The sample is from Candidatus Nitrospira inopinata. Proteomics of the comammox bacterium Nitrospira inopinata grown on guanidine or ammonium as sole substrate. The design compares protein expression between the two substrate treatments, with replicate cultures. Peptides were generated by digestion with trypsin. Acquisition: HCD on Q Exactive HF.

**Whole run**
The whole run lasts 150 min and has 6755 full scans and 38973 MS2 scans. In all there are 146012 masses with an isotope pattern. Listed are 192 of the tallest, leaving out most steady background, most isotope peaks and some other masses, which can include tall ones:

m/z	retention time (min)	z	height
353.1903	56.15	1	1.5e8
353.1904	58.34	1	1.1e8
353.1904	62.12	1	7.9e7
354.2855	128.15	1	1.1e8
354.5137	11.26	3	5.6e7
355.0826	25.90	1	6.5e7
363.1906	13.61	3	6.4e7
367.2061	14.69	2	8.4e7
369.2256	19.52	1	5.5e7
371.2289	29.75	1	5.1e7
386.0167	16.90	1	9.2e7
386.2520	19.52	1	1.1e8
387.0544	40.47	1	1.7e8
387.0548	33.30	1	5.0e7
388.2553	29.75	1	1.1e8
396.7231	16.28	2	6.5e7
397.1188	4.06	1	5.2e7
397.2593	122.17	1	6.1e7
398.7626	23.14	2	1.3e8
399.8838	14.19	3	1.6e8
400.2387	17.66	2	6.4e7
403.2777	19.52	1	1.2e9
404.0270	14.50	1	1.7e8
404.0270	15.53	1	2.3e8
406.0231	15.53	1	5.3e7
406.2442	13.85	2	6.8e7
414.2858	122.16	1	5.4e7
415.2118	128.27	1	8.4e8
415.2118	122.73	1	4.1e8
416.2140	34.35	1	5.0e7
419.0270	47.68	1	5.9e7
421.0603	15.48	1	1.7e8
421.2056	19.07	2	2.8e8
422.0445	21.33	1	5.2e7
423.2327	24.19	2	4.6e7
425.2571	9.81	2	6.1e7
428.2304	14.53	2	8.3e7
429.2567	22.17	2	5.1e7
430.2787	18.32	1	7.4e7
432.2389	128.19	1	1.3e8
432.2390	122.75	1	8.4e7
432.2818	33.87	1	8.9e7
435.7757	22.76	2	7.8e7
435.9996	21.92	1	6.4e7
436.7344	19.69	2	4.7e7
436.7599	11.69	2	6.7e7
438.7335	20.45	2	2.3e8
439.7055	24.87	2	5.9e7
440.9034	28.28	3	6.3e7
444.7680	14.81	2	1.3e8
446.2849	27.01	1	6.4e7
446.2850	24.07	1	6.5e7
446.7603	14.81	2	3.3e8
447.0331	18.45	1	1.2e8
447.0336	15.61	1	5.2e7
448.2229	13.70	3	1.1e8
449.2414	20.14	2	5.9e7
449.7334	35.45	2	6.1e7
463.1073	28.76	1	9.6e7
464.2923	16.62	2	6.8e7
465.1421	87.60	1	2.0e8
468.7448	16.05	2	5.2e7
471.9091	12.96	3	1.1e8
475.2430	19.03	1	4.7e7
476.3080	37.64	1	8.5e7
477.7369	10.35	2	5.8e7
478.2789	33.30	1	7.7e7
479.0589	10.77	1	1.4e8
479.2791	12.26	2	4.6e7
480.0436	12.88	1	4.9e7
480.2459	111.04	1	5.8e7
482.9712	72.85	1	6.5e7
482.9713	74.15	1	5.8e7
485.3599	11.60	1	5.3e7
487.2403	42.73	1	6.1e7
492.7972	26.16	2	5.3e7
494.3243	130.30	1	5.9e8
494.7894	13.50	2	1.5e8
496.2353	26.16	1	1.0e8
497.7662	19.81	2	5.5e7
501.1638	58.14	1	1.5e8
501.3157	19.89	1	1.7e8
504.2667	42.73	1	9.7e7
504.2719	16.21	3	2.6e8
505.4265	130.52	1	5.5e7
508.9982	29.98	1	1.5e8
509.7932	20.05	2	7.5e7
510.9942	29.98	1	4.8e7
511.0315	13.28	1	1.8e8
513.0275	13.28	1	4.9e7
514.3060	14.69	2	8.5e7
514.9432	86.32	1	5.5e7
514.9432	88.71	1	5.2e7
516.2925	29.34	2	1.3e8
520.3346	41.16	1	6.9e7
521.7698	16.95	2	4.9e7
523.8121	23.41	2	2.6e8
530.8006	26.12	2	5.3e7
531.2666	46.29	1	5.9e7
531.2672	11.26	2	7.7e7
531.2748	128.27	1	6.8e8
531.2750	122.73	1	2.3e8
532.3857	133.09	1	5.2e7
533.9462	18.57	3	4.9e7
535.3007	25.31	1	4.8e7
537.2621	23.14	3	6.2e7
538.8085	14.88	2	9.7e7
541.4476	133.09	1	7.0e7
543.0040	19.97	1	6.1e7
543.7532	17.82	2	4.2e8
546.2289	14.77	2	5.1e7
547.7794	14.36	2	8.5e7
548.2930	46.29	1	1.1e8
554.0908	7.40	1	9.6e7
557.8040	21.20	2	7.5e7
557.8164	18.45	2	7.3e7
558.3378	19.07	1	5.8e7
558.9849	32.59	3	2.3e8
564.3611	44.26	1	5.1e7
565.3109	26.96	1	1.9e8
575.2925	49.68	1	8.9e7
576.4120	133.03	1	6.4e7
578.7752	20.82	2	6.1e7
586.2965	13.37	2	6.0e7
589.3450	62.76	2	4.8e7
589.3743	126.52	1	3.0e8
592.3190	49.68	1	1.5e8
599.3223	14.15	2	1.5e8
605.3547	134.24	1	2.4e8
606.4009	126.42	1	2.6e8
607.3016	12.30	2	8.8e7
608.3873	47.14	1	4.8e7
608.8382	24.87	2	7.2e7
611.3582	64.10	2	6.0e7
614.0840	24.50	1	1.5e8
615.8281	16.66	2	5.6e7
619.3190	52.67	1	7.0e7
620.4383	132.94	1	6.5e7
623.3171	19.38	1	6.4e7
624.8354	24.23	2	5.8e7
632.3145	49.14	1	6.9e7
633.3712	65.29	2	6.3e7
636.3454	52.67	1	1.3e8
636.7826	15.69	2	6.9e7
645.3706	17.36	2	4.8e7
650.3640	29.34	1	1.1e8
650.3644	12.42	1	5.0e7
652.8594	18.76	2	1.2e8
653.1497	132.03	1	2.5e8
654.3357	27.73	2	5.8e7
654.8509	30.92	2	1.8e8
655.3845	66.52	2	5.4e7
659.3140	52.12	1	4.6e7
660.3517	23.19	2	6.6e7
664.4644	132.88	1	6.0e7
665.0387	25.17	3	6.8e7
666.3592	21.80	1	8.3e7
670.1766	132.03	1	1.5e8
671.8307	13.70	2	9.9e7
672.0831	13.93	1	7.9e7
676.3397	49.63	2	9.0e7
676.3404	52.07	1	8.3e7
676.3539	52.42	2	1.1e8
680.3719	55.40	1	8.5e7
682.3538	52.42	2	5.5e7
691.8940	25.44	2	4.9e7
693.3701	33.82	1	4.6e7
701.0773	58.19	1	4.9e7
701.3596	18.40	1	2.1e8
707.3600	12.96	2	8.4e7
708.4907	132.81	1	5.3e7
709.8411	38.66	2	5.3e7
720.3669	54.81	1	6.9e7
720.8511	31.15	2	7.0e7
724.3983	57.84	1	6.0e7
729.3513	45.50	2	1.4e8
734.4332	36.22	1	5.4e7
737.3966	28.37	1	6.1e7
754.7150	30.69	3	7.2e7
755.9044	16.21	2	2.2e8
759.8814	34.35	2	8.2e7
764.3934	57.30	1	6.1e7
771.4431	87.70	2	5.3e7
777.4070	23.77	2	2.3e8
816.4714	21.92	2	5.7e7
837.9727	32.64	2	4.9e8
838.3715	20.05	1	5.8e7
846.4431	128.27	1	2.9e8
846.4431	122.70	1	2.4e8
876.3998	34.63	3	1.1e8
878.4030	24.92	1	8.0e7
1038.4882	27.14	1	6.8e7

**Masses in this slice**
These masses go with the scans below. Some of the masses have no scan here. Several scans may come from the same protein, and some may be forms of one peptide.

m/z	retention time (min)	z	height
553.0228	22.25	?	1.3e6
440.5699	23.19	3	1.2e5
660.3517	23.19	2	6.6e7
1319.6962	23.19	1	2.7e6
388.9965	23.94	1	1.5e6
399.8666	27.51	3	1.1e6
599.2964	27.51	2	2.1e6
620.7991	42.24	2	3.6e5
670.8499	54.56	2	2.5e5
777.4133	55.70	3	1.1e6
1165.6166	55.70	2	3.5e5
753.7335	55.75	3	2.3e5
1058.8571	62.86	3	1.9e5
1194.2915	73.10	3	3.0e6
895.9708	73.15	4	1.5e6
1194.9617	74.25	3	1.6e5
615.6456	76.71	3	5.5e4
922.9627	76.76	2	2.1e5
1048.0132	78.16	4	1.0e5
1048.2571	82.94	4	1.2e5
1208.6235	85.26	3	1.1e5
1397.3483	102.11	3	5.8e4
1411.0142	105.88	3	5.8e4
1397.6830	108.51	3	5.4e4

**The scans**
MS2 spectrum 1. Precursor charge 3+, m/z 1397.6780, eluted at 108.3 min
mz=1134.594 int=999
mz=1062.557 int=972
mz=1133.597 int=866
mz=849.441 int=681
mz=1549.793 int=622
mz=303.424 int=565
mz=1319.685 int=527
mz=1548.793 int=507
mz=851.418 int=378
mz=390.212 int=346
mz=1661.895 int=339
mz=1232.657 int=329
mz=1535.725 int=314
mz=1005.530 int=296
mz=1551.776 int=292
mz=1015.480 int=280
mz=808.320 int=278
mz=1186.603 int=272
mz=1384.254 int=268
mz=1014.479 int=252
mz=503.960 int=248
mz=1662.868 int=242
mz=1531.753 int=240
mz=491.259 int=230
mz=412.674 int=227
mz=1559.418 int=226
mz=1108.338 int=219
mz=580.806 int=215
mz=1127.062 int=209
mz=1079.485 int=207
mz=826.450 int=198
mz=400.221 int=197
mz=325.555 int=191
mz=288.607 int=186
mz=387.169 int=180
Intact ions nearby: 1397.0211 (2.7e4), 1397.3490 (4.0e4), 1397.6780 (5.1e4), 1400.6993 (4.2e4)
First choice: GNLTHWAAYSITGYQMDFDN(+0.98)QIITQSVAGGVGSTLTSAGR isolated at M+2 (confidence 55%) or GNLTHWAAYSITGYQ(+0.98)MDFDNQIITQSVAGGVGSTLTSAGR isolated at M+2 (confidence 10%) or GNLTHWAAYSITGYQMDFDNQ(+0.98)IITQSVAGGVGSTLTSAGR isolated at M+2 (confidence 10%) or GNLTHWAAYSITGYQMDFDNQIITQ(+0.98)SVAGGVGSTLTSAGR isolated at M+2 (confidence 10%) or something else (confidence 15%)
From: Putative Iron(III) dicitrate transport protein FecA (NITINOP_1884, A0A0S4KUJ1, Candidatus Nitrospira)
Fragment annotation for the first candidate: y4 = 390.212 | y5 = 491.259 | y9 = 849.441 | b8 = 851.418 | y11 = 1005.530 | b9 = 1014.479 | b9 M+1 = 1015.480 | y12 = 1062.557 | y13 = 1133.597 | y13 M+1 = 1134.594 | y14 = 1232.657 | y15 = 1319.685 | y17-NH3 = 1531.753 | b14 = 1535.725 | y17 = 1548.793 | y17 M+1 = 1549.793 | y18 = 1661.895

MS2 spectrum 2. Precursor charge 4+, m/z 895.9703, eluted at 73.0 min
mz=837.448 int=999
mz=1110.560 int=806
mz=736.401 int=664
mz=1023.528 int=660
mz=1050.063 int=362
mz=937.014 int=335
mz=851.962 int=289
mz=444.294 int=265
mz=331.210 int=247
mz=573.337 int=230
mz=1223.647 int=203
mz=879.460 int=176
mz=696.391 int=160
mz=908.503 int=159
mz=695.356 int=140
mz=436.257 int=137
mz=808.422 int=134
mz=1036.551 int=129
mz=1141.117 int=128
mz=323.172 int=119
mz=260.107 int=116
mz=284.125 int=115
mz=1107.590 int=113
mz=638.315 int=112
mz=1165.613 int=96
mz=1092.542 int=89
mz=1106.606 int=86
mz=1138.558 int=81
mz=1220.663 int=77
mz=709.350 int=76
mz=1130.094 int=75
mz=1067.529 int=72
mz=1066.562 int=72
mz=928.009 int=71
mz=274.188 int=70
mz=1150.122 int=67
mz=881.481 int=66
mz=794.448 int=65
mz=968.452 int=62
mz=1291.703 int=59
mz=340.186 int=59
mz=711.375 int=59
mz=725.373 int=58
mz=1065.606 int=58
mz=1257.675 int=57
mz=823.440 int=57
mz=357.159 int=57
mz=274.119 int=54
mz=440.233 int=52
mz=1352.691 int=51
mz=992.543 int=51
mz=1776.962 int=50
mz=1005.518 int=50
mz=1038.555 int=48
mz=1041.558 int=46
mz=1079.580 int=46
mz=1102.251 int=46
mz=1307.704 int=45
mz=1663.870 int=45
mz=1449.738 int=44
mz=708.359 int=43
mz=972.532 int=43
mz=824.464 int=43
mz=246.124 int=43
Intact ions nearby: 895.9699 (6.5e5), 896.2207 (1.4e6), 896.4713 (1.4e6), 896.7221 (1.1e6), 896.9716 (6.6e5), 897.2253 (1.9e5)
First choice: GMAPPQISDAVALATARPVDLGPELSWTYELGVR (confidence 99%)
From: Putative Iron(III) dicitrate transport protein FecA (NITINOP_1884, A0A0S4KUJ1, Candidatus Nitrospira)
Fragment annotation: internal SW-CO = 246.124 | b3 = 260.107 | internal SW = 274.119 | y2 = 274.188 | internal GPE = 284.125 | internal PPQ = 323.172 | y3 = 331.210 | internal PEL = 340.186 | b4 = 357.159 | internal PPQI = 436.257 | y4 = 444.294 | y5 = 573.337 | internal PPQISD = 638.315 | b7 = 695.356 | y12++ = 725.373 | y6 = 736.401 | y7 = 837.448 | b10 = 968.452 | y8-H2O = 1005.518 | y8 = 1023.528 | b22++ = 1066.562 | b11 = 1067.529 | y19++ = 1079.580 | y9-H2O = 1092.542 | y9 = 1110.560 | y20++ = 1130.094 | b12 = 1138.558 | y21++ = 1165.613 | y10 = 1223.647 | y23++ = 1257.675 | y11 = 1352.691 | y12 = 1449.738

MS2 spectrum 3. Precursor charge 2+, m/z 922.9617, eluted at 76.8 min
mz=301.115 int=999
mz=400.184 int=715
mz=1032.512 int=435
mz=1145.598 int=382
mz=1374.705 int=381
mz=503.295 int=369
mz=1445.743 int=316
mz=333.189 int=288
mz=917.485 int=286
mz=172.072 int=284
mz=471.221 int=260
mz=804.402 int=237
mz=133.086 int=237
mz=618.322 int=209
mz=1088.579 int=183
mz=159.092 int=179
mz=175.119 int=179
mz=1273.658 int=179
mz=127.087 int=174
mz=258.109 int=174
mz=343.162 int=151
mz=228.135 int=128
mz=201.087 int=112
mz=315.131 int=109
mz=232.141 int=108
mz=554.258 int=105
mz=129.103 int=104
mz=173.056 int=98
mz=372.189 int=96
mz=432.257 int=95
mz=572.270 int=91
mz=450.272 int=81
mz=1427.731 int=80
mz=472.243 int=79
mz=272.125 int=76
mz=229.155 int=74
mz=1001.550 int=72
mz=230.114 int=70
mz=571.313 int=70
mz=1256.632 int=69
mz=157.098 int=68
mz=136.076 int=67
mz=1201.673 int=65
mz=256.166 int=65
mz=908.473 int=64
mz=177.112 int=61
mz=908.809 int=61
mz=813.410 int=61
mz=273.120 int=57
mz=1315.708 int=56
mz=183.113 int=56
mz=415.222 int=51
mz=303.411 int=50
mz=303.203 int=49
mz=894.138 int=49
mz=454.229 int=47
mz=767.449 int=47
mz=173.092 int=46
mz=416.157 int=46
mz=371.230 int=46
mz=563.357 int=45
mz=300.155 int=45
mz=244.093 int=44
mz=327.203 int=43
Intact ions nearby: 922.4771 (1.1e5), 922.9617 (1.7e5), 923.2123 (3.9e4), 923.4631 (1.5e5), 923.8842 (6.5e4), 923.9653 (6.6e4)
First choice: (+43.01)-GAEVATQIDLWDAVTGR (confidence 85%) or something else (confidence 15%)
From: Putative Iron(III) dicitrate transport protein FecA (NITINOP_1884, A0A0S4KUJ1, Candidatus Nitrospira)
Fragment annotation: W immonium = 159.092 | b2 = 172.072 | internal AT = 173.092 | y1 = 175.119 | internal AE = 201.087 | internal TQ = 230.114 | y2 = 232.141 | a3 = 273.120 | internal AEV = 300.155 | b3 = 301.115 | y3 = 333.189 | a4 = 372.189 | b4 = 400.184 | y4 = 432.257 | b5 = 471.221 | y5 = 503.295 | b6-H2O = 554.258 | b6 = 572.270 | y6 = 618.322 | y7 = 804.402 | b8 = 813.410 | y8 = 917.485 | y9 = 1032.512 | y10 = 1145.598 | y11-NH3 = 1256.632 | y11 = 1273.658 | y12 = 1374.705 | y13-H2O = 1427.731 | y13 = 1445.743

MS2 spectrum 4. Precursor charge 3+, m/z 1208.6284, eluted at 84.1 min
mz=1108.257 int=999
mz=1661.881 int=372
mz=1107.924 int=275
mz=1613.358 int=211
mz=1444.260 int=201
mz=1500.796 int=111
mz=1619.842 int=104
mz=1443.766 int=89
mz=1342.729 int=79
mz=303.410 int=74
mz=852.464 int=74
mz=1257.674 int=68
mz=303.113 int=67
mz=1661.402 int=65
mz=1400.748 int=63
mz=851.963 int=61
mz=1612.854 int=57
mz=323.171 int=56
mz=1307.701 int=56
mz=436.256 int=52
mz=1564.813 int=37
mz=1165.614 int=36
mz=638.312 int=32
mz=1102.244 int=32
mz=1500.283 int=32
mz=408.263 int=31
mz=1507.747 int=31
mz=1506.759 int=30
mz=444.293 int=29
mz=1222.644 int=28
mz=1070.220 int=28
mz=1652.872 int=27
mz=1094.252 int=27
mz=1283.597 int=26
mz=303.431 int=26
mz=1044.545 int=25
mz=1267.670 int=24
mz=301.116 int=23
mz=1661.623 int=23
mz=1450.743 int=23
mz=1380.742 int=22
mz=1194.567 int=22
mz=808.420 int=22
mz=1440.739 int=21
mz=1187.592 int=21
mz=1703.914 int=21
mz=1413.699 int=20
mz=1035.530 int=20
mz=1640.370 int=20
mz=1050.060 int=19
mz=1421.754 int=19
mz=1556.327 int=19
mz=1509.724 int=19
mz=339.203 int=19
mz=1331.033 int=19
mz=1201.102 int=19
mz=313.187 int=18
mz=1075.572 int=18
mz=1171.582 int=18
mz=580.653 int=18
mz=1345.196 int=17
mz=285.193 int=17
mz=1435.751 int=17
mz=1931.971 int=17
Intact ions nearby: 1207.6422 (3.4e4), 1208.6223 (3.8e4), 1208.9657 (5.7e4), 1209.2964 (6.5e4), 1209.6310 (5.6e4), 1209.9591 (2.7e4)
First choice: (+43.01)-GMAPPQISDAVALATARPVDLGPELSWTYELGVR (confidence 30%) or something else (confidence 70%)
From: Putative Iron(III) dicitrate transport protein FecA (NITINOP_1884, A0A0S4KUJ1, Candidatus Nitrospira), if the peptide is right
Fragment annotation: b3 = 303.113 | y4 = 444.293 | y18-NH3++ = 1035.530 | y31+++ = 1107.924 | y31+++ M+1 = 1108.257 | y21++ = 1165.614 | b24++ = 1201.102 | b25++ = 1257.674 | y25++ = 1342.729 | b28-H2O++ = 1435.751 | y27++ = 1443.766 | y27++ M+1 = 1444.260 | y28++ = 1500.283 | y13 = 1506.759 | y30++ = 1612.854 | y30++ M+1 = 1613.358 | y14 = 1619.842 | y31-NH3++ = 1652.872 | y31++ = 1661.402

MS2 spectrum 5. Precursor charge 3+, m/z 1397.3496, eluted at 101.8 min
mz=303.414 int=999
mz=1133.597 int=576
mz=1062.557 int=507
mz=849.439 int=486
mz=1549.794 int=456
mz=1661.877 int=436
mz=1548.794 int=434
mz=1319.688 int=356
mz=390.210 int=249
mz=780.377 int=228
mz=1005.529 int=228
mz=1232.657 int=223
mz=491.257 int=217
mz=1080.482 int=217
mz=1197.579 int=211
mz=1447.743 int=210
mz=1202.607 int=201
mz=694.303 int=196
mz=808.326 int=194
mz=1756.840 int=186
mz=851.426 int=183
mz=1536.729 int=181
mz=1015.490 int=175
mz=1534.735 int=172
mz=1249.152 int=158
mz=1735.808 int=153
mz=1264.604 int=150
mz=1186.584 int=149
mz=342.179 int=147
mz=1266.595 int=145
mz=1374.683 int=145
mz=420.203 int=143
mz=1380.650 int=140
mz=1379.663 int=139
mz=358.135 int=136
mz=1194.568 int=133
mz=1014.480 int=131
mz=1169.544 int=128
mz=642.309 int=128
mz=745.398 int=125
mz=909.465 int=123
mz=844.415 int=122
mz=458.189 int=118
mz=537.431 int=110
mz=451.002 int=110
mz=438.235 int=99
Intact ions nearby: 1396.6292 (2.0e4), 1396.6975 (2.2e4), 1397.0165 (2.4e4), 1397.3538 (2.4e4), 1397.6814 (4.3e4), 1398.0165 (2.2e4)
First choice: GNLTHWAAYSITGYQMDFDNQIITQSVAGGVGSTLTSAGR isolated at M+2 (confidence 90%)
From: Putative Iron(III) dicitrate transport protein FecA (NITINOP_1884, A0A0S4KUJ1, Candidatus Nitrospira)
Fragment annotation: internal DNQ = 358.135 | y4 = 390.210 | y5 = 491.257 | b7 = 780.377 | y9 = 849.439 | y11 = 1005.529 | b9 = 1014.480 | b9 M+1 = 1015.490 | y12 = 1062.557 | y13 = 1133.597 | y14 = 1232.657 | y15 = 1319.688 | y16 = 1447.743 | y17 = 1548.794 | y17 M+1 = 1549.794 | y18 = 1661.877

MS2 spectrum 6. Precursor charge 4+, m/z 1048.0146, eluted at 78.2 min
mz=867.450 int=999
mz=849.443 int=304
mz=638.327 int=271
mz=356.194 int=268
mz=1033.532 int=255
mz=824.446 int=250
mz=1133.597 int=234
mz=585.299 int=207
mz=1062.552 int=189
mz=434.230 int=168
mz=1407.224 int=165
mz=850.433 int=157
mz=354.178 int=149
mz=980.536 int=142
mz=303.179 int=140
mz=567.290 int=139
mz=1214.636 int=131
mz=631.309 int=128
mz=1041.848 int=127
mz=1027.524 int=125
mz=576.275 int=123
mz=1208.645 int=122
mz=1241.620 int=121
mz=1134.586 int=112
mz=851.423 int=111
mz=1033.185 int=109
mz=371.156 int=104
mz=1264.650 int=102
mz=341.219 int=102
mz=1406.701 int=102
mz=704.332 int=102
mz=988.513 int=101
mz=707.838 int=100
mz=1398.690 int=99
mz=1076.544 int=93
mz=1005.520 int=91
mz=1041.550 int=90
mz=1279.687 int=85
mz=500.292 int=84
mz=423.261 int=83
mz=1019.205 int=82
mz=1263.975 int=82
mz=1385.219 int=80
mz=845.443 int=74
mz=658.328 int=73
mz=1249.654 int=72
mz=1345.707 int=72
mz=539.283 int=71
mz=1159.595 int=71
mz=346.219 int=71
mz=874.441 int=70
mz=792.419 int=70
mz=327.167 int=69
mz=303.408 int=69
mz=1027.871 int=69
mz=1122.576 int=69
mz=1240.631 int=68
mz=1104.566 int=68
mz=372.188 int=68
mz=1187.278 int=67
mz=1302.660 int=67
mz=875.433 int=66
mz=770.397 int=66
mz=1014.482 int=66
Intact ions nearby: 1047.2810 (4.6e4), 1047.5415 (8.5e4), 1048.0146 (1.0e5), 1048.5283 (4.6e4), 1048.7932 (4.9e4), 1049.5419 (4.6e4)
First choice: GNLTHWAAYSITGYQMDFDNQIITQSVAGGVGSTLTSAGR isolated at M+1 (confidence 60%) or something else (confidence 40%)
From: Putative Iron(III) dicitrate transport protein FecA (NITINOP_1884, A0A0S4KUJ1, Candidatus Nitrospira), if the peptide is right
Fragment annotation: y3 = 303.179 | internal NQI = 356.194 | y13++ = 567.290 | b12++ = 658.328 | y8 = 792.419 | y9 = 849.443 | b8 = 851.423 | y11-NH3 = 988.513 | y11 = 1005.520 | b9 = 1014.482 | y12 = 1062.552 | y13 = 1133.597 | y14-H2O = 1214.636 | y15-NH3 = 1302.660

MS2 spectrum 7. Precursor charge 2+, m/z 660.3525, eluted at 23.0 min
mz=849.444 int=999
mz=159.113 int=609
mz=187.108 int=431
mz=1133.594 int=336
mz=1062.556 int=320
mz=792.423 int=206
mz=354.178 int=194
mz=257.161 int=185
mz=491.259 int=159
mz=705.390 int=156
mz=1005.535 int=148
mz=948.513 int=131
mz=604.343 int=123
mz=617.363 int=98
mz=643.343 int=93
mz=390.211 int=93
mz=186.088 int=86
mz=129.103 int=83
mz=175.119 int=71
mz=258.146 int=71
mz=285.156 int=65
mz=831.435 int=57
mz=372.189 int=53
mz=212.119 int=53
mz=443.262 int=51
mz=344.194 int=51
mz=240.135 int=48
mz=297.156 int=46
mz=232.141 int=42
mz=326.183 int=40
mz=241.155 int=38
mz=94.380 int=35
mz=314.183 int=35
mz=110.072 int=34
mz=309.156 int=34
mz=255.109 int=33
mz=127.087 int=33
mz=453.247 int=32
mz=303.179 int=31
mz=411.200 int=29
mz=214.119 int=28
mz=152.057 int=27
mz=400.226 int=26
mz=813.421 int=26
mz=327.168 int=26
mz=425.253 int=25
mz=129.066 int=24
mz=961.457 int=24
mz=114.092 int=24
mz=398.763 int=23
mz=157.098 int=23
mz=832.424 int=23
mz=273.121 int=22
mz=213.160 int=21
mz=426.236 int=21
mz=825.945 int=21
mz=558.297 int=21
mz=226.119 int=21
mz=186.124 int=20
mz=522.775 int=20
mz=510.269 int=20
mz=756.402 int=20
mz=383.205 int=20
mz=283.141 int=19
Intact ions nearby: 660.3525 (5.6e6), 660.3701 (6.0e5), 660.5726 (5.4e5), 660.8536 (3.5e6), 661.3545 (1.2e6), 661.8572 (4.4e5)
First choice: SVAGGVGSTLTSAGR (confidence 99%)
From: Putative Iron(III) dicitrate transport protein FecA (NITINOP_1884, A0A0S4KUJ1, Candidatus Nitrospira)
Fragment annotation: internal AG = 129.066 | internal GV-CO = 129.103 | internal GV = 157.098 | a2 = 159.113 | y1 = 175.119 | internal AGG = 186.088 | b2 = 187.108 | internal GGV = 214.119 | y2 = 232.141 | b3-H2O = 240.135 | b3 = 258.146 | internal VAGG = 285.156 | b4-H2O = 297.156 | y3 = 303.179 | y7-H2O++ = 344.194 | b5-H2O = 354.178 | b5 = 372.189 | y4 = 390.211 | b6-H2O = 453.247 | y5 = 491.259 | b7-H2O = 510.269 | y12-H2O++ = 522.775 | y13-H2O++ = 558.297 | y6 = 604.343 | y7 = 705.390 | y8 = 792.423 | y9-H2O = 831.435 | y9-NH3 = 832.424 | y9 = 849.444 | y10 = 948.513 | y11 = 1005.535 | y12 = 1062.556 | y13 = 1133.594

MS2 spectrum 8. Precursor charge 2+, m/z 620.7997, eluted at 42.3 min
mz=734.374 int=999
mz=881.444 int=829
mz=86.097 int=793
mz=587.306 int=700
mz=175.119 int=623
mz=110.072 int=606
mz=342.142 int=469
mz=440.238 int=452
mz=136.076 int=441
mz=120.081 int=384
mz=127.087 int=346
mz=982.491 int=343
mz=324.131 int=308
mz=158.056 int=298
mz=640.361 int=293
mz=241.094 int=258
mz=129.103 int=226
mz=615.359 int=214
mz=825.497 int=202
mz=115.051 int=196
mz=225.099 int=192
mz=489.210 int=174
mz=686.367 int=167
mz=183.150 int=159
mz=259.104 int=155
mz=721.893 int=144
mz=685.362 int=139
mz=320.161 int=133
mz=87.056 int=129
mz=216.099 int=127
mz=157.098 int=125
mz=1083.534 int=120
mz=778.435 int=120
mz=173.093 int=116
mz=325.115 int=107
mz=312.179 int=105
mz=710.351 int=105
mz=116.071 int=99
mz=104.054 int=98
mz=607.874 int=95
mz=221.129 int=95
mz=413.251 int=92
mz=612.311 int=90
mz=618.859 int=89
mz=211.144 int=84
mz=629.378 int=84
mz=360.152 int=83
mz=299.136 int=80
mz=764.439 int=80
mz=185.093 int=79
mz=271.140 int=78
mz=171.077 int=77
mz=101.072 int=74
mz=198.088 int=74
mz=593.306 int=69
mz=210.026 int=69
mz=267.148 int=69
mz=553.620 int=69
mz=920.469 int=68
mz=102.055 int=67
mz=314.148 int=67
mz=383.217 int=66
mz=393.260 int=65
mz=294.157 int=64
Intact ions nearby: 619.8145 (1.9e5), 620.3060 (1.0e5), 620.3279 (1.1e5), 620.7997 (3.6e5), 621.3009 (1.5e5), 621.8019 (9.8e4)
First choice: (+43.01)-NTTFFFGAHR (confidence 90%)
From: Putative Iron(III) dicitrate transport protein FecA (NITINOP_1884, A0A0S4KUJ1, Candidatus Nitrospira)
Fragment annotation: N immonium = 87.056 | H immonium = 110.072 | F immonium = 120.081 | b1 = 158.056 | y1 = 175.119 | b2-H2O = 241.094 | b2 = 259.104 | y5++ = 294.157 | y2 = 312.179 | b3-H2O = 342.142 | b3 = 360.152 | y3 = 383.217 | y4 = 440.238 | b4-H2O = 489.210 | y5 = 587.306 | y6 = 734.374 | y7 = 881.444 | y8 = 982.491 | y9 = 1083.534

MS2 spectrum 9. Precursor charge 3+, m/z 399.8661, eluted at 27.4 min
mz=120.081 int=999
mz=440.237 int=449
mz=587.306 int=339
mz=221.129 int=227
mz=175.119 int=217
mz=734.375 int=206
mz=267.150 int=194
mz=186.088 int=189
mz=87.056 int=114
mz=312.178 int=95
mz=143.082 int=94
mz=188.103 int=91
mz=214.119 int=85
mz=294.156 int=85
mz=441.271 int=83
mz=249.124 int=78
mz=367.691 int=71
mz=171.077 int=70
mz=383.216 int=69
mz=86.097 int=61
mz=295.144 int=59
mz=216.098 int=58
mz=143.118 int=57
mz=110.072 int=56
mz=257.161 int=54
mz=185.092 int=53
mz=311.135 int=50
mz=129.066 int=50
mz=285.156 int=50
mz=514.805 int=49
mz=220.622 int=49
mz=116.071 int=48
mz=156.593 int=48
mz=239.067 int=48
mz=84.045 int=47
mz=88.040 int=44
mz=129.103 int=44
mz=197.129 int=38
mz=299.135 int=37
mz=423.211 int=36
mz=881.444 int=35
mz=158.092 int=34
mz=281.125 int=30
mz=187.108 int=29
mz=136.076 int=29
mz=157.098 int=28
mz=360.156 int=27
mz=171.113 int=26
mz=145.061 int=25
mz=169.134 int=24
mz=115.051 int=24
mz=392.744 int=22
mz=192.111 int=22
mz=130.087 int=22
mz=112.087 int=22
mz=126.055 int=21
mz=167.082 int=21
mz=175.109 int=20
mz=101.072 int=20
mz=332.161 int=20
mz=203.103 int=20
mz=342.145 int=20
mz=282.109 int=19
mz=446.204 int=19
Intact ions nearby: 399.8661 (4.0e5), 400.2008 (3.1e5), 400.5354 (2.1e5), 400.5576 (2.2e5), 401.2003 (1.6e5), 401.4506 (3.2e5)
Against scan 8, this peptide measures about 43.01 Da lighter. Shared peaks include that scan's y1, y2, y3, y4, y5, y5++, y6 and y7. Moved by the same mass: that scan's b2 to 216.098.
First choice: NTTFFFGAHR (confidence 99%)
From: Putative Iron(III) dicitrate transport protein FecA (NITINOP_1884, A0A0S4KUJ1, Candidatus Nitrospira)
Fragment annotation: a1 = 87.056 | internal GA-CO = 101.072 | H immonium = 110.072 | R-NH3 immonium = 112.087 | F immonium = 120.081 | internal GA = 129.066 | y2++ = 156.593 | y1-NH3 = 158.092 | internal TT-CO = 175.109 | y1 = 175.119 | internal TT-H2O = 185.092 | a2 = 188.103 | y3++ = 192.111 | internal TT = 203.103 | b2 = 216.098 | y4++ = 220.622 | internal TF-CO = 221.129 | internal TF = 249.124 | internal FF-CO = 267.150 | y5++ = 294.156 | internal FF = 295.144 | b3-H2O = 299.135 | y2 = 312.178 | y6++ = 367.691 | y3 = 383.216 | y4-NH3 = 423.211 | y4 = 440.237 | b4-H2O = 446.204 | y5 = 587.306 | y6 = 734.375 | y7 = 881.444

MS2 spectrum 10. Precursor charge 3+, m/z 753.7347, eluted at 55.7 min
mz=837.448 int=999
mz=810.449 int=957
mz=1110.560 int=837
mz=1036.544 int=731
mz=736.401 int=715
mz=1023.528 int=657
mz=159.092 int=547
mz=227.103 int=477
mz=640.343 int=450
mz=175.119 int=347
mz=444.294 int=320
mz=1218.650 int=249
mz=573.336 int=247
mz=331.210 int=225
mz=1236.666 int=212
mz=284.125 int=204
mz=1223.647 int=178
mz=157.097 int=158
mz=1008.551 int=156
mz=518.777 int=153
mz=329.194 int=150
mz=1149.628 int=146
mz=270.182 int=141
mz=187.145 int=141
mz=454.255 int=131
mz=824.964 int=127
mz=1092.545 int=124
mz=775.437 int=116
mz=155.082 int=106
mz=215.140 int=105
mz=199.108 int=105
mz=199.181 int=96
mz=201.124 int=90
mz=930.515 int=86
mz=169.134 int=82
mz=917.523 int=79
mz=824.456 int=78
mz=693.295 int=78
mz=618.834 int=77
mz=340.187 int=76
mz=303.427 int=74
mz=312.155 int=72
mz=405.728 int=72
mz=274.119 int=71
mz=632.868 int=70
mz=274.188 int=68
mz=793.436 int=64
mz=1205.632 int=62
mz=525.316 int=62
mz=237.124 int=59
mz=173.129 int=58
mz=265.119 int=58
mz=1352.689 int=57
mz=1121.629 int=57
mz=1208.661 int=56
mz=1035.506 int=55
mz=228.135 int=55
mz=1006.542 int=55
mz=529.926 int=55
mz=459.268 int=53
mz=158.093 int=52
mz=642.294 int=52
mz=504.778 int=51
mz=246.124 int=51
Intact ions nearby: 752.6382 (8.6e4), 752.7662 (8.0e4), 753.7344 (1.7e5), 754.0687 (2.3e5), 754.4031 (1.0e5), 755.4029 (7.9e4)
Relative to scan 2, the neutral mass is about 1321.67 Da lighter. Shared peaks include that scan's y4, y5, y6, y7, y8, y9, y10 and y11. Shifted by that mass, divided by the ion's charge: that scan's b22++ to 405.728 (b8++ here).
First choice: TARPVDLGPELSWTYELGVR (confidence 99%)
From: Putative Iron(III) dicitrate transport protein FecA (NITINOP_1884, A0A0S4KUJ1, Candidatus Nitrospira)
Fragment annotation: b2-H2O = 155.082 | internal GV = 157.097 | y1-NH3 = 158.093 | W immonium = 159.092 | internal LS-CO = 173.129 | y1 = 175.119 | internal PE-CO = 199.108 | internal LS = 201.124 | internal PE = 227.103 | internal TY-CO = 237.124 | internal SW-CO = 246.124 | internal TY = 265.119 | internal LGV = 270.182 | internal SW = 274.119 | y2 = 274.188 | internal GPE = 284.125 | internal PVD = 312.155 | b3 = 329.194 | y3 = 331.210 | internal PEL = 340.187 | b8++ = 405.728 | y4 = 444.294 | b9++ = 454.255 | b10++ = 518.777 | b5 = 525.316 | y5 = 573.336 | b12++ = 618.834 | b6 = 640.343 | y6 = 736.401 | b8 = 810.449 | y7 = 837.448 | a10 = 1008.551 | y8 = 1023.528 | b10 = 1036.544 | y9-H2O = 1092.545 | y9 = 1110.560 | a11 = 1121.629 | b11 = 1149.628 | y10-H2O = 1205.632 | a12 = 1208.661 | b12-H2O = 1218.650 | y10 = 1223.647 | b12 = 1236.666 | y11 = 1352.689

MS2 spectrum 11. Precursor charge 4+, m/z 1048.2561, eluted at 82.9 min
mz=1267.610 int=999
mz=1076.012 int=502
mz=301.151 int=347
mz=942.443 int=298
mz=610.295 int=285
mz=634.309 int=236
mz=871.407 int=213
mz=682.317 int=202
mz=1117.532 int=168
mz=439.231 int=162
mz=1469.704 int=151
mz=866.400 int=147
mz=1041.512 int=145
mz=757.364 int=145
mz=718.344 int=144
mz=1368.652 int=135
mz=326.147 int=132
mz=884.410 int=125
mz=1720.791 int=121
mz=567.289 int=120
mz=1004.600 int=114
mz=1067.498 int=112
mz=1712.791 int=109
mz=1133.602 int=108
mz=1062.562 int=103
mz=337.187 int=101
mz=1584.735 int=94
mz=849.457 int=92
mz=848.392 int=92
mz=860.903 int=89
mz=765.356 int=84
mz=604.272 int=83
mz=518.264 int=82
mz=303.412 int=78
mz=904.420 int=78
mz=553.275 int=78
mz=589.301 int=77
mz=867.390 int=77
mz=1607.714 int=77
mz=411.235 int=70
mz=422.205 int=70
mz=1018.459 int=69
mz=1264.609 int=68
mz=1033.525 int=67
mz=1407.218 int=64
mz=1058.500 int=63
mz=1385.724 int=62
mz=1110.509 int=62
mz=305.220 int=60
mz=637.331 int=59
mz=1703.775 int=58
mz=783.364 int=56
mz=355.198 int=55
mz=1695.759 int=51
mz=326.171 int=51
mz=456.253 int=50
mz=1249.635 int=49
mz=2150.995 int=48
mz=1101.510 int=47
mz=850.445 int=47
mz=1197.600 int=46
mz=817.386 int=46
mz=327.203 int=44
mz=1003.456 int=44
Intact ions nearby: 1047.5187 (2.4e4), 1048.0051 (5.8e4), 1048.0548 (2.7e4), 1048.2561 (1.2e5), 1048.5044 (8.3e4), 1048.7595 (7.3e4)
First choice: GNLTHWAAYSITGYQMDFDN(+0.98)QIITQSVAGGVGSTLTSAGR isolated at M+1 (confidence 15%) or GNLTHWAAYSITGYQ(+0.98)MDFDNQIITQSVAGGVGSTLTSAGR isolated at M+1 (confidence 10%) or GN(+0.98)LTHWAAYSITGYQMDFDNQIITQSVAGGVGSTLTSAGR isolated at M+1 (confidence 5%) or something else (confidence 70%)
From: Putative Iron(III) dicitrate transport protein FecA (NITINOP_1884, A0A0S4KUJ1, Candidatus Nitrospira), if the peptide is right
Fragment annotation for the first candidate: y13++ = 567.289 | y9 = 849.457 | y12 = 1062.562 | b10 = 1101.510 | y13 = 1133.602 | b11-NH3 = 1197.600

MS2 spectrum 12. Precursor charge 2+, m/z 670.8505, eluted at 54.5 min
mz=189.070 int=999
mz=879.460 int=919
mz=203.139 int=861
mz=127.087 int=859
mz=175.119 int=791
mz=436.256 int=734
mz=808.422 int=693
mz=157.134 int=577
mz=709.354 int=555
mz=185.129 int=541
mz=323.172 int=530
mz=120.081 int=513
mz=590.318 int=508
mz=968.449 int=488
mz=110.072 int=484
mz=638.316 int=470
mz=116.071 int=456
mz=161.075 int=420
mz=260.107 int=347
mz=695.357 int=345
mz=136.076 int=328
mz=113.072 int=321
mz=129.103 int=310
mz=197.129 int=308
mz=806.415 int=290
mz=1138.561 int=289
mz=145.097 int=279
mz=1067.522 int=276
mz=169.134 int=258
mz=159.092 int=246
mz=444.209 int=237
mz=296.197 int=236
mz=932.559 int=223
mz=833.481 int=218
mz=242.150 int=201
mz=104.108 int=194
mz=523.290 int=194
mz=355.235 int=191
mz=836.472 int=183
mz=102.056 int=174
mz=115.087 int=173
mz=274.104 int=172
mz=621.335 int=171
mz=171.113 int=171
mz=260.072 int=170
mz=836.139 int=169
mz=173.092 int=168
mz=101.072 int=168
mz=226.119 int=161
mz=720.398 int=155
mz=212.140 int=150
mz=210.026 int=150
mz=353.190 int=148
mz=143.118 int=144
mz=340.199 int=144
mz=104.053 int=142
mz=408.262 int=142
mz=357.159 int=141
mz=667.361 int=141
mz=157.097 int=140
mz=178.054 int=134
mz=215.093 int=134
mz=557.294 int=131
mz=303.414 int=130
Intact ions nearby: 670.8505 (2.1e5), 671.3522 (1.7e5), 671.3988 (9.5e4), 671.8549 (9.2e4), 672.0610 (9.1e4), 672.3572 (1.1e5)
Against scan 2, the neutral mass is about 2240.17 Da lighter. Recurring here: that scan's b3, b4, b7, b10, b11 and b12.
First choice: GMAPPQISDAVALA (confidence 99%)
From: Putative Iron(III) dicitrate transport protein FecA (NITINOP_1884, A0A0S4KUJ1, Candidatus Nitrospira)
Fragment annotation: Q immonium = 101.072 | M immonium = 104.053 | a2 = 161.075 | y2-H2O = 185.129 | b2 = 189.070 | y2 = 203.139 | internal AVA = 242.150 | b3 = 260.107 | internal SDA = 274.104 | internal PPQ = 323.172 | y4-H2O = 355.235 | b4 = 357.159 | internal PPQI = 436.256 | internal QISD = 444.209 | internal PPQIS = 523.290 | internal PPQISD = 638.316 | a7 = 667.361 | b7 = 695.357 | b10 = 968.449 | b11 = 1067.522 | b12 = 1138.561

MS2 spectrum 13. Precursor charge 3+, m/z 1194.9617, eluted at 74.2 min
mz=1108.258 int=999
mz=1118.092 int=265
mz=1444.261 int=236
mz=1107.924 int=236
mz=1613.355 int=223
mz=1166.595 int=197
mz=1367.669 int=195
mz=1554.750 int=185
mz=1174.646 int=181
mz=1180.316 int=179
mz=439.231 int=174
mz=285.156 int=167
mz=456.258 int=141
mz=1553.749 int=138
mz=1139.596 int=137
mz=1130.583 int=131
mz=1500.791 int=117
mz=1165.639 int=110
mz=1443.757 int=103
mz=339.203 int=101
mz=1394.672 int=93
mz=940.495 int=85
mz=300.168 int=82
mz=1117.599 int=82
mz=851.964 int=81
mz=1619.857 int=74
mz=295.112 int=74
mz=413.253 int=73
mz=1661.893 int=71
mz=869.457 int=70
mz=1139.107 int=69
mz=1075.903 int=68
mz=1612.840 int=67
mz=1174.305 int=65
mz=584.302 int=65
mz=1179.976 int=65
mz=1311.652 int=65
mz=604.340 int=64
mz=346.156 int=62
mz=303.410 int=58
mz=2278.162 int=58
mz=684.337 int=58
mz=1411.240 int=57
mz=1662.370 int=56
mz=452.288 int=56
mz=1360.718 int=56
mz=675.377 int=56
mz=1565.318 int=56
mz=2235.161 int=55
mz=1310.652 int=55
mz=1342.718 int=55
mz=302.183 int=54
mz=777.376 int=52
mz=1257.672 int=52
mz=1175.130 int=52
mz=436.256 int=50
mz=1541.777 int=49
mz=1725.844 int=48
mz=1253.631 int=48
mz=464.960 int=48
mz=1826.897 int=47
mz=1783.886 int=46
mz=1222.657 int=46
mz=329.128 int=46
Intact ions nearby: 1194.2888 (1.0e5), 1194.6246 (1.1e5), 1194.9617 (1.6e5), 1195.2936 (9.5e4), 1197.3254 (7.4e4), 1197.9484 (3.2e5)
First choice: GMAPPQISDAVALATARPVDLGPELSWTYELGVR isolated at M+2 (confidence 60%) or something else (confidence 40%)
From: Putative Iron(III) dicitrate transport protein FecA (NITINOP_1884, A0A0S4KUJ1, Candidatus Nitrospira), if the peptide is right
Fragment annotation: y31+++ = 1107.924 | y31+++ M+1 = 1108.258 | y23++ = 1257.672 | y25++ = 1342.718 | y27++ = 1443.757 | y27++ M+1 = 1444.261 | y30++ = 1612.840 | y30++ M+1 = 1613.355 | y14 = 1619.857

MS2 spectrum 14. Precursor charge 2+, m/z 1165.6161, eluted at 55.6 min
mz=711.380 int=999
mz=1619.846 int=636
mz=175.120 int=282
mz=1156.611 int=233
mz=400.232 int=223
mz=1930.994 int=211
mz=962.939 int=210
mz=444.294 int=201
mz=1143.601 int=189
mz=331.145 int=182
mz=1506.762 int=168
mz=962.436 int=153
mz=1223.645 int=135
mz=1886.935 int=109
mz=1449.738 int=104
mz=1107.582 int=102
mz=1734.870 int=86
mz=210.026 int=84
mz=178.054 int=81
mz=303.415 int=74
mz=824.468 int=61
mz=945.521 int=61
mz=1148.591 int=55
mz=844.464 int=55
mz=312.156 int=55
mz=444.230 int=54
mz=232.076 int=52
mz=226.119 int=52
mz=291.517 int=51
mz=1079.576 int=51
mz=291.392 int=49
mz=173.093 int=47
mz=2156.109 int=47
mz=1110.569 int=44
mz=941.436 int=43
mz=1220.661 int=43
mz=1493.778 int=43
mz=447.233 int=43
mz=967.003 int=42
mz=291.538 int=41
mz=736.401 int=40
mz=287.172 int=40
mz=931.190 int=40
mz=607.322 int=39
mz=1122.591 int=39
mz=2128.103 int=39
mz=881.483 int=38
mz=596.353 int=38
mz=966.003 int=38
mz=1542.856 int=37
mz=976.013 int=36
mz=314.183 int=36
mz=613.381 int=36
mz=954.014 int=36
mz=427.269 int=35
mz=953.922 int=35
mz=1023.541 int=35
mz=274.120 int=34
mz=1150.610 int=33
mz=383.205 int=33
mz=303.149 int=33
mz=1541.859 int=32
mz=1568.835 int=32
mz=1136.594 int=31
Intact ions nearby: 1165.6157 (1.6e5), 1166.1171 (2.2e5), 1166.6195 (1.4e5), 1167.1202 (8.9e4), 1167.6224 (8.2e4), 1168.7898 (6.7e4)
Against scan 10, this peptide measures about 71.04 Da heavier. Shared peaks include that scan's y1, y4, y6, y9 and y10. Shifted by that mass: that scan's b3 to 400.232 (b4 here), b5 to 596.353 (b6 here), b6 to 711.380 (b7 here), b8 to 881.483 (b9 here), b10 to 1107.582 (b11 here).
First choice: ATARPVDLGPELSWTYELGVR (confidence 99%)
From: Putative Iron(III) dicitrate transport protein FecA (NITINOP_1884, A0A0S4KUJ1, Candidatus Nitrospira)
Fragment annotation: b2 = 173.093 | y1 = 175.120 | b3-H2O = 226.119 | internal SW = 274.120 | internal PVD = 312.156 | y3-NH3 = 314.183 | b4-NH3 = 383.205 | b4 = 400.232 | y4-NH3 = 427.269 | y4 = 444.294 | b6 = 596.353 | b7 = 711.380 | y6 = 736.401 | b8 = 824.468 | b9 = 881.483 | y17++ = 966.003 | y19++ = 1079.576 | b11 = 1107.582 | y9 = 1110.569 | precursor-H2O++ = 1156.611 | b12 = 1220.661 | y10 = 1223.645 | y12 = 1449.738 | b14 = 1493.778 | y13 = 1506.762 | y14 = 1619.846 | y15 = 1734.870 | b17 = 1886.935 | y17 = 1930.994 | a20 = 2128.103 | b20 = 2156.109

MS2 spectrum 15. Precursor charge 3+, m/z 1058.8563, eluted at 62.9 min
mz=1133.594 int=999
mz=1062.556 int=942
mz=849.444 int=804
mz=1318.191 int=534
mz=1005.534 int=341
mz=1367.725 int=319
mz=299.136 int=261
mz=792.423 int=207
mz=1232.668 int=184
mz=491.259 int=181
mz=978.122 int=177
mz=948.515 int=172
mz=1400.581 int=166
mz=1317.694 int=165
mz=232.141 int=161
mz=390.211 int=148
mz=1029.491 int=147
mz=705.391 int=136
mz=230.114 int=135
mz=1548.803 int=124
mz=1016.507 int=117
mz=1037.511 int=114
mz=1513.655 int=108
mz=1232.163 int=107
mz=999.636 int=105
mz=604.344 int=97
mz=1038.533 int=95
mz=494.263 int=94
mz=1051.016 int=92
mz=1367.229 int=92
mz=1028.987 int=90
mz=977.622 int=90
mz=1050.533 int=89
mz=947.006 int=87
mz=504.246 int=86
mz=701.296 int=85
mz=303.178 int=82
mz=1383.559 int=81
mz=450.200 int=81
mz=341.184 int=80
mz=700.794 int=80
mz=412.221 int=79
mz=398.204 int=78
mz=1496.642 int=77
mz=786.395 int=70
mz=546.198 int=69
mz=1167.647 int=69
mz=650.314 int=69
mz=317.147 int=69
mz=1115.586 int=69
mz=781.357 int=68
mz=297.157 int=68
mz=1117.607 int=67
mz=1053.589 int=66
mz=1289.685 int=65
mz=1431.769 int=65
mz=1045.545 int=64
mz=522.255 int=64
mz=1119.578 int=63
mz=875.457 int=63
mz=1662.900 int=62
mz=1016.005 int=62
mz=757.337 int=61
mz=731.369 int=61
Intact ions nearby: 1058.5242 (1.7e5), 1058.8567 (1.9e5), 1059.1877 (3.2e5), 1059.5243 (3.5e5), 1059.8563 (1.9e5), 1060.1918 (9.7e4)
Relative to scan 7, the neutral mass is about 1854.86 Da heavier. Recurring here: scan 7's y6, y7, y8, y9, y10, y11, y12 and y13.
First choice: SITGYQMDFDNQIITQSVAGGVGSTLTSAGR (confidence 99%)
From: Putative Iron(III) dicitrate transport protein FecA (NITINOP_1884, A0A0S4KUJ1, Candidatus Nitrospira)
Fragment annotation: internal TQ = 230.114 | y2 = 232.141 | internal TQS-H2O = 299.136 | y3 = 303.178 | internal TQS = 317.147 | b4-H2O = 341.184 | y4 = 390.211 | internal TGYQ = 450.200 | y5 = 491.259 | y11-H2O++ = 494.263 | b5-H2O = 504.246 | b5 = 522.255 | y6 = 604.344 | b6 = 650.314 | y7 = 705.391 | b7 = 781.357 | y8 = 792.423 | y9 = 849.444 | y10 = 948.515 | y11 = 1005.534 | y12 = 1062.556 | y13-H2O = 1115.586 | y13 = 1133.594 | y14 = 1232.668 | b12-NH3 = 1383.559 | b12 = 1400.581 | b13-NH3 = 1496.642 | b13 = 1513.655 | y17 = 1548.803

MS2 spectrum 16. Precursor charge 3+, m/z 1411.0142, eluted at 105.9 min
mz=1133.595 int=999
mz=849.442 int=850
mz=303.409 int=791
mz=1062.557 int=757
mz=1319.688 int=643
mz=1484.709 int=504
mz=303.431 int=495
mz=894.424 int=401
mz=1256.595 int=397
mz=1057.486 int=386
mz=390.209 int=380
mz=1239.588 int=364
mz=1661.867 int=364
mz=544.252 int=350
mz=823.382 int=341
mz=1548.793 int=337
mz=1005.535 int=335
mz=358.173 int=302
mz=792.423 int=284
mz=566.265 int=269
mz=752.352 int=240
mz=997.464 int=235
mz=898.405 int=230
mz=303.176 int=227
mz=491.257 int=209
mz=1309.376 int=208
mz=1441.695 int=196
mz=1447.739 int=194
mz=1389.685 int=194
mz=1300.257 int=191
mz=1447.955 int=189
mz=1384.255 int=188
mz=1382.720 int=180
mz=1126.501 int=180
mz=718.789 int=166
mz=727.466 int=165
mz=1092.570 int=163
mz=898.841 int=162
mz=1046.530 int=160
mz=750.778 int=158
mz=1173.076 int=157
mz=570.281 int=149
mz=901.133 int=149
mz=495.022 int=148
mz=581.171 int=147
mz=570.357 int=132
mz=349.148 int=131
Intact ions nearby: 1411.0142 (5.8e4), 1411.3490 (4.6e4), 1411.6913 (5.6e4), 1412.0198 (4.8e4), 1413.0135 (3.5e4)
First choice: (+43.01)-GNLTHWAAYSITGYQMDFDNQIITQSVAGGVGSTLTSAGR (confidence 35%) or something else (confidence 65%)
From: Putative Iron(III) dicitrate transport protein FecA (NITINOP_1884, A0A0S4KUJ1, Candidatus Nitrospira), if the peptide is right
Fragment annotation: y3 = 303.176 | internal GYQ = 349.148 | y4 = 390.209 | y5 = 491.257 | b5 = 566.265 | b6 = 752.352 | y8 = 792.423 | b7 = 823.382 | y9 = 849.442 | b8 = 894.424 | y11 = 1005.535 | b9 = 1057.486 | y12 = 1062.557 | b10-H2O = 1126.501 | y13 = 1133.595 | b11-H2O = 1239.588 | y15 = 1319.688 | y16 = 1447.739 | y17 = 1548.793 | y18 = 1661.867

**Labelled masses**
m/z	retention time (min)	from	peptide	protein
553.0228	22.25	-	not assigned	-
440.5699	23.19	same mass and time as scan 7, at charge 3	SVAGGVGSTLTSAGR	Putative Iron(III) dicitrate transport protein FecA (A0A0S4KUJ1)
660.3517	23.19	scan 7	SVAGGVGSTLTSAGR	Putative Iron(III) dicitrate transport protein FecA (A0A0S4KUJ1)
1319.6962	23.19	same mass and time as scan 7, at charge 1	SVAGGVGSTLTSAGR	Putative Iron(III) dicitrate transport protein FecA (A0A0S4KUJ1)
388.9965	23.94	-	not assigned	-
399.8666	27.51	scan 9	NTTFFFGAHR	Putative Iron(III) dicitrate transport protein FecA (A0A0S4KUJ1)
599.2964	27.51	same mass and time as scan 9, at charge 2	NTTFFFGAHR	Putative Iron(III) dicitrate transport protein FecA (A0A0S4KUJ1)
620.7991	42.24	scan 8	(+43.01)-NTTFFFGAHR	Putative Iron(III) dicitrate transport protein FecA (A0A0S4KUJ1)
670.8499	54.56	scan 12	GMAPPQISDAVALA	Putative Iron(III) dicitrate transport protein FecA (A0A0S4KUJ1)
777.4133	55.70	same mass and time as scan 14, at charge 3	ATARPVDLGPELSWTYELGVR	Putative Iron(III) dicitrate transport protein FecA (A0A0S4KUJ1)
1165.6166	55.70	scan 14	ATARPVDLGPELSWTYELGVR	Putative Iron(III) dicitrate transport protein FecA (A0A0S4KUJ1)
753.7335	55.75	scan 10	TARPVDLGPELSWTYELGVR	Putative Iron(III) dicitrate transport protein FecA (A0A0S4KUJ1)
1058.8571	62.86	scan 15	SITGYQMDFDNQIITQSVAGGVGSTLTSAGR	Putative Iron(III) dicitrate transport protein FecA (A0A0S4KUJ1)
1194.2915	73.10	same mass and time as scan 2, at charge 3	GMAPPQISDAVALATARPVDLGPELSWTYELGVR	Putative Iron(III) dicitrate transport protein FecA (A0A0S4KUJ1)
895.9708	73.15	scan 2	GMAPPQISDAVALATARPVDLGPELSWTYELGVR	Putative Iron(III) dicitrate transport protein FecA (A0A0S4KUJ1)
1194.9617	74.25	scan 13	GMAPPQISDAVALATARPVDLGPELSWTYELGVR isolated at M+2 (uncertain)	Putative Iron(III) dicitrate transport protein FecA (A0A0S4KUJ1), if the peptide is right
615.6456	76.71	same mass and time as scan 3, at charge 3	(+43.01)-GAEVATQIDLWDAVTGR	Putative Iron(III) dicitrate transport protein FecA (A0A0S4KUJ1)
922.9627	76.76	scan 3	(+43.01)-GAEVATQIDLWDAVTGR	Putative Iron(III) dicitrate transport protein FecA (A0A0S4KUJ1)
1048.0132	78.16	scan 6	GNLTHWAAYSITGYQMDFDNQIITQSVAGGVGSTLTSAGR isolated at M+1 (uncertain)	Putative Iron(III) dicitrate transport protein FecA (A0A0S4KUJ1), if the peptide is right
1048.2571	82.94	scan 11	GNLTHWAAYSITGYQMDFDN(+0.98)QIITQSVAGGVGSTLTSAGR isolated at M+1 (only a guess)	Putative Iron(III) dicitrate transport protein FecA (A0A0S4KUJ1), if the peptide is right
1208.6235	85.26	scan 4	(+43.01)-GMAPPQISDAVALATARPVDLGPELSWTYELGVR (only a guess)	Putative Iron(III) dicitrate transport protein FecA (A0A0S4KUJ1), if the peptide is right
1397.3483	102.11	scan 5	GNLTHWAAYSITGYQMDFDNQIITQSVAGGVGSTLTSAGR isolated at M+2	Putative Iron(III) dicitrate transport protein FecA (A0A0S4KUJ1)
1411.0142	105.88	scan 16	(+43.01)-GNLTHWAAYSITGYQMDFDNQIITQSVAGGVGSTLTSAGR (only a guess)	Putative Iron(III) dicitrate transport protein FecA (A0A0S4KUJ1), if the peptide is right
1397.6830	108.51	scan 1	GNLTHWAAYSITGYQMDFDN(+0.98)QIITQSVAGGVGSTLTSAGR isolated at M+2 (uncertain)	Putative Iron(III) dicitrate transport protein FecA (A0A0S4KUJ1)

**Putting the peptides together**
- Scans 1, 2, 3, 5, 7, 8, 9, 10, 12, 14 and 15: 9 peptides of Putative Iron(III) dicitrate transport protein FecA (NITINOP_1884, A0A0S4KUJ1, Candidatus Nitrospira). These scans cover residues 526-609 and 614-630 of its 790 residues. Scans 4, 6, 11, 13 and 16 may belong here too.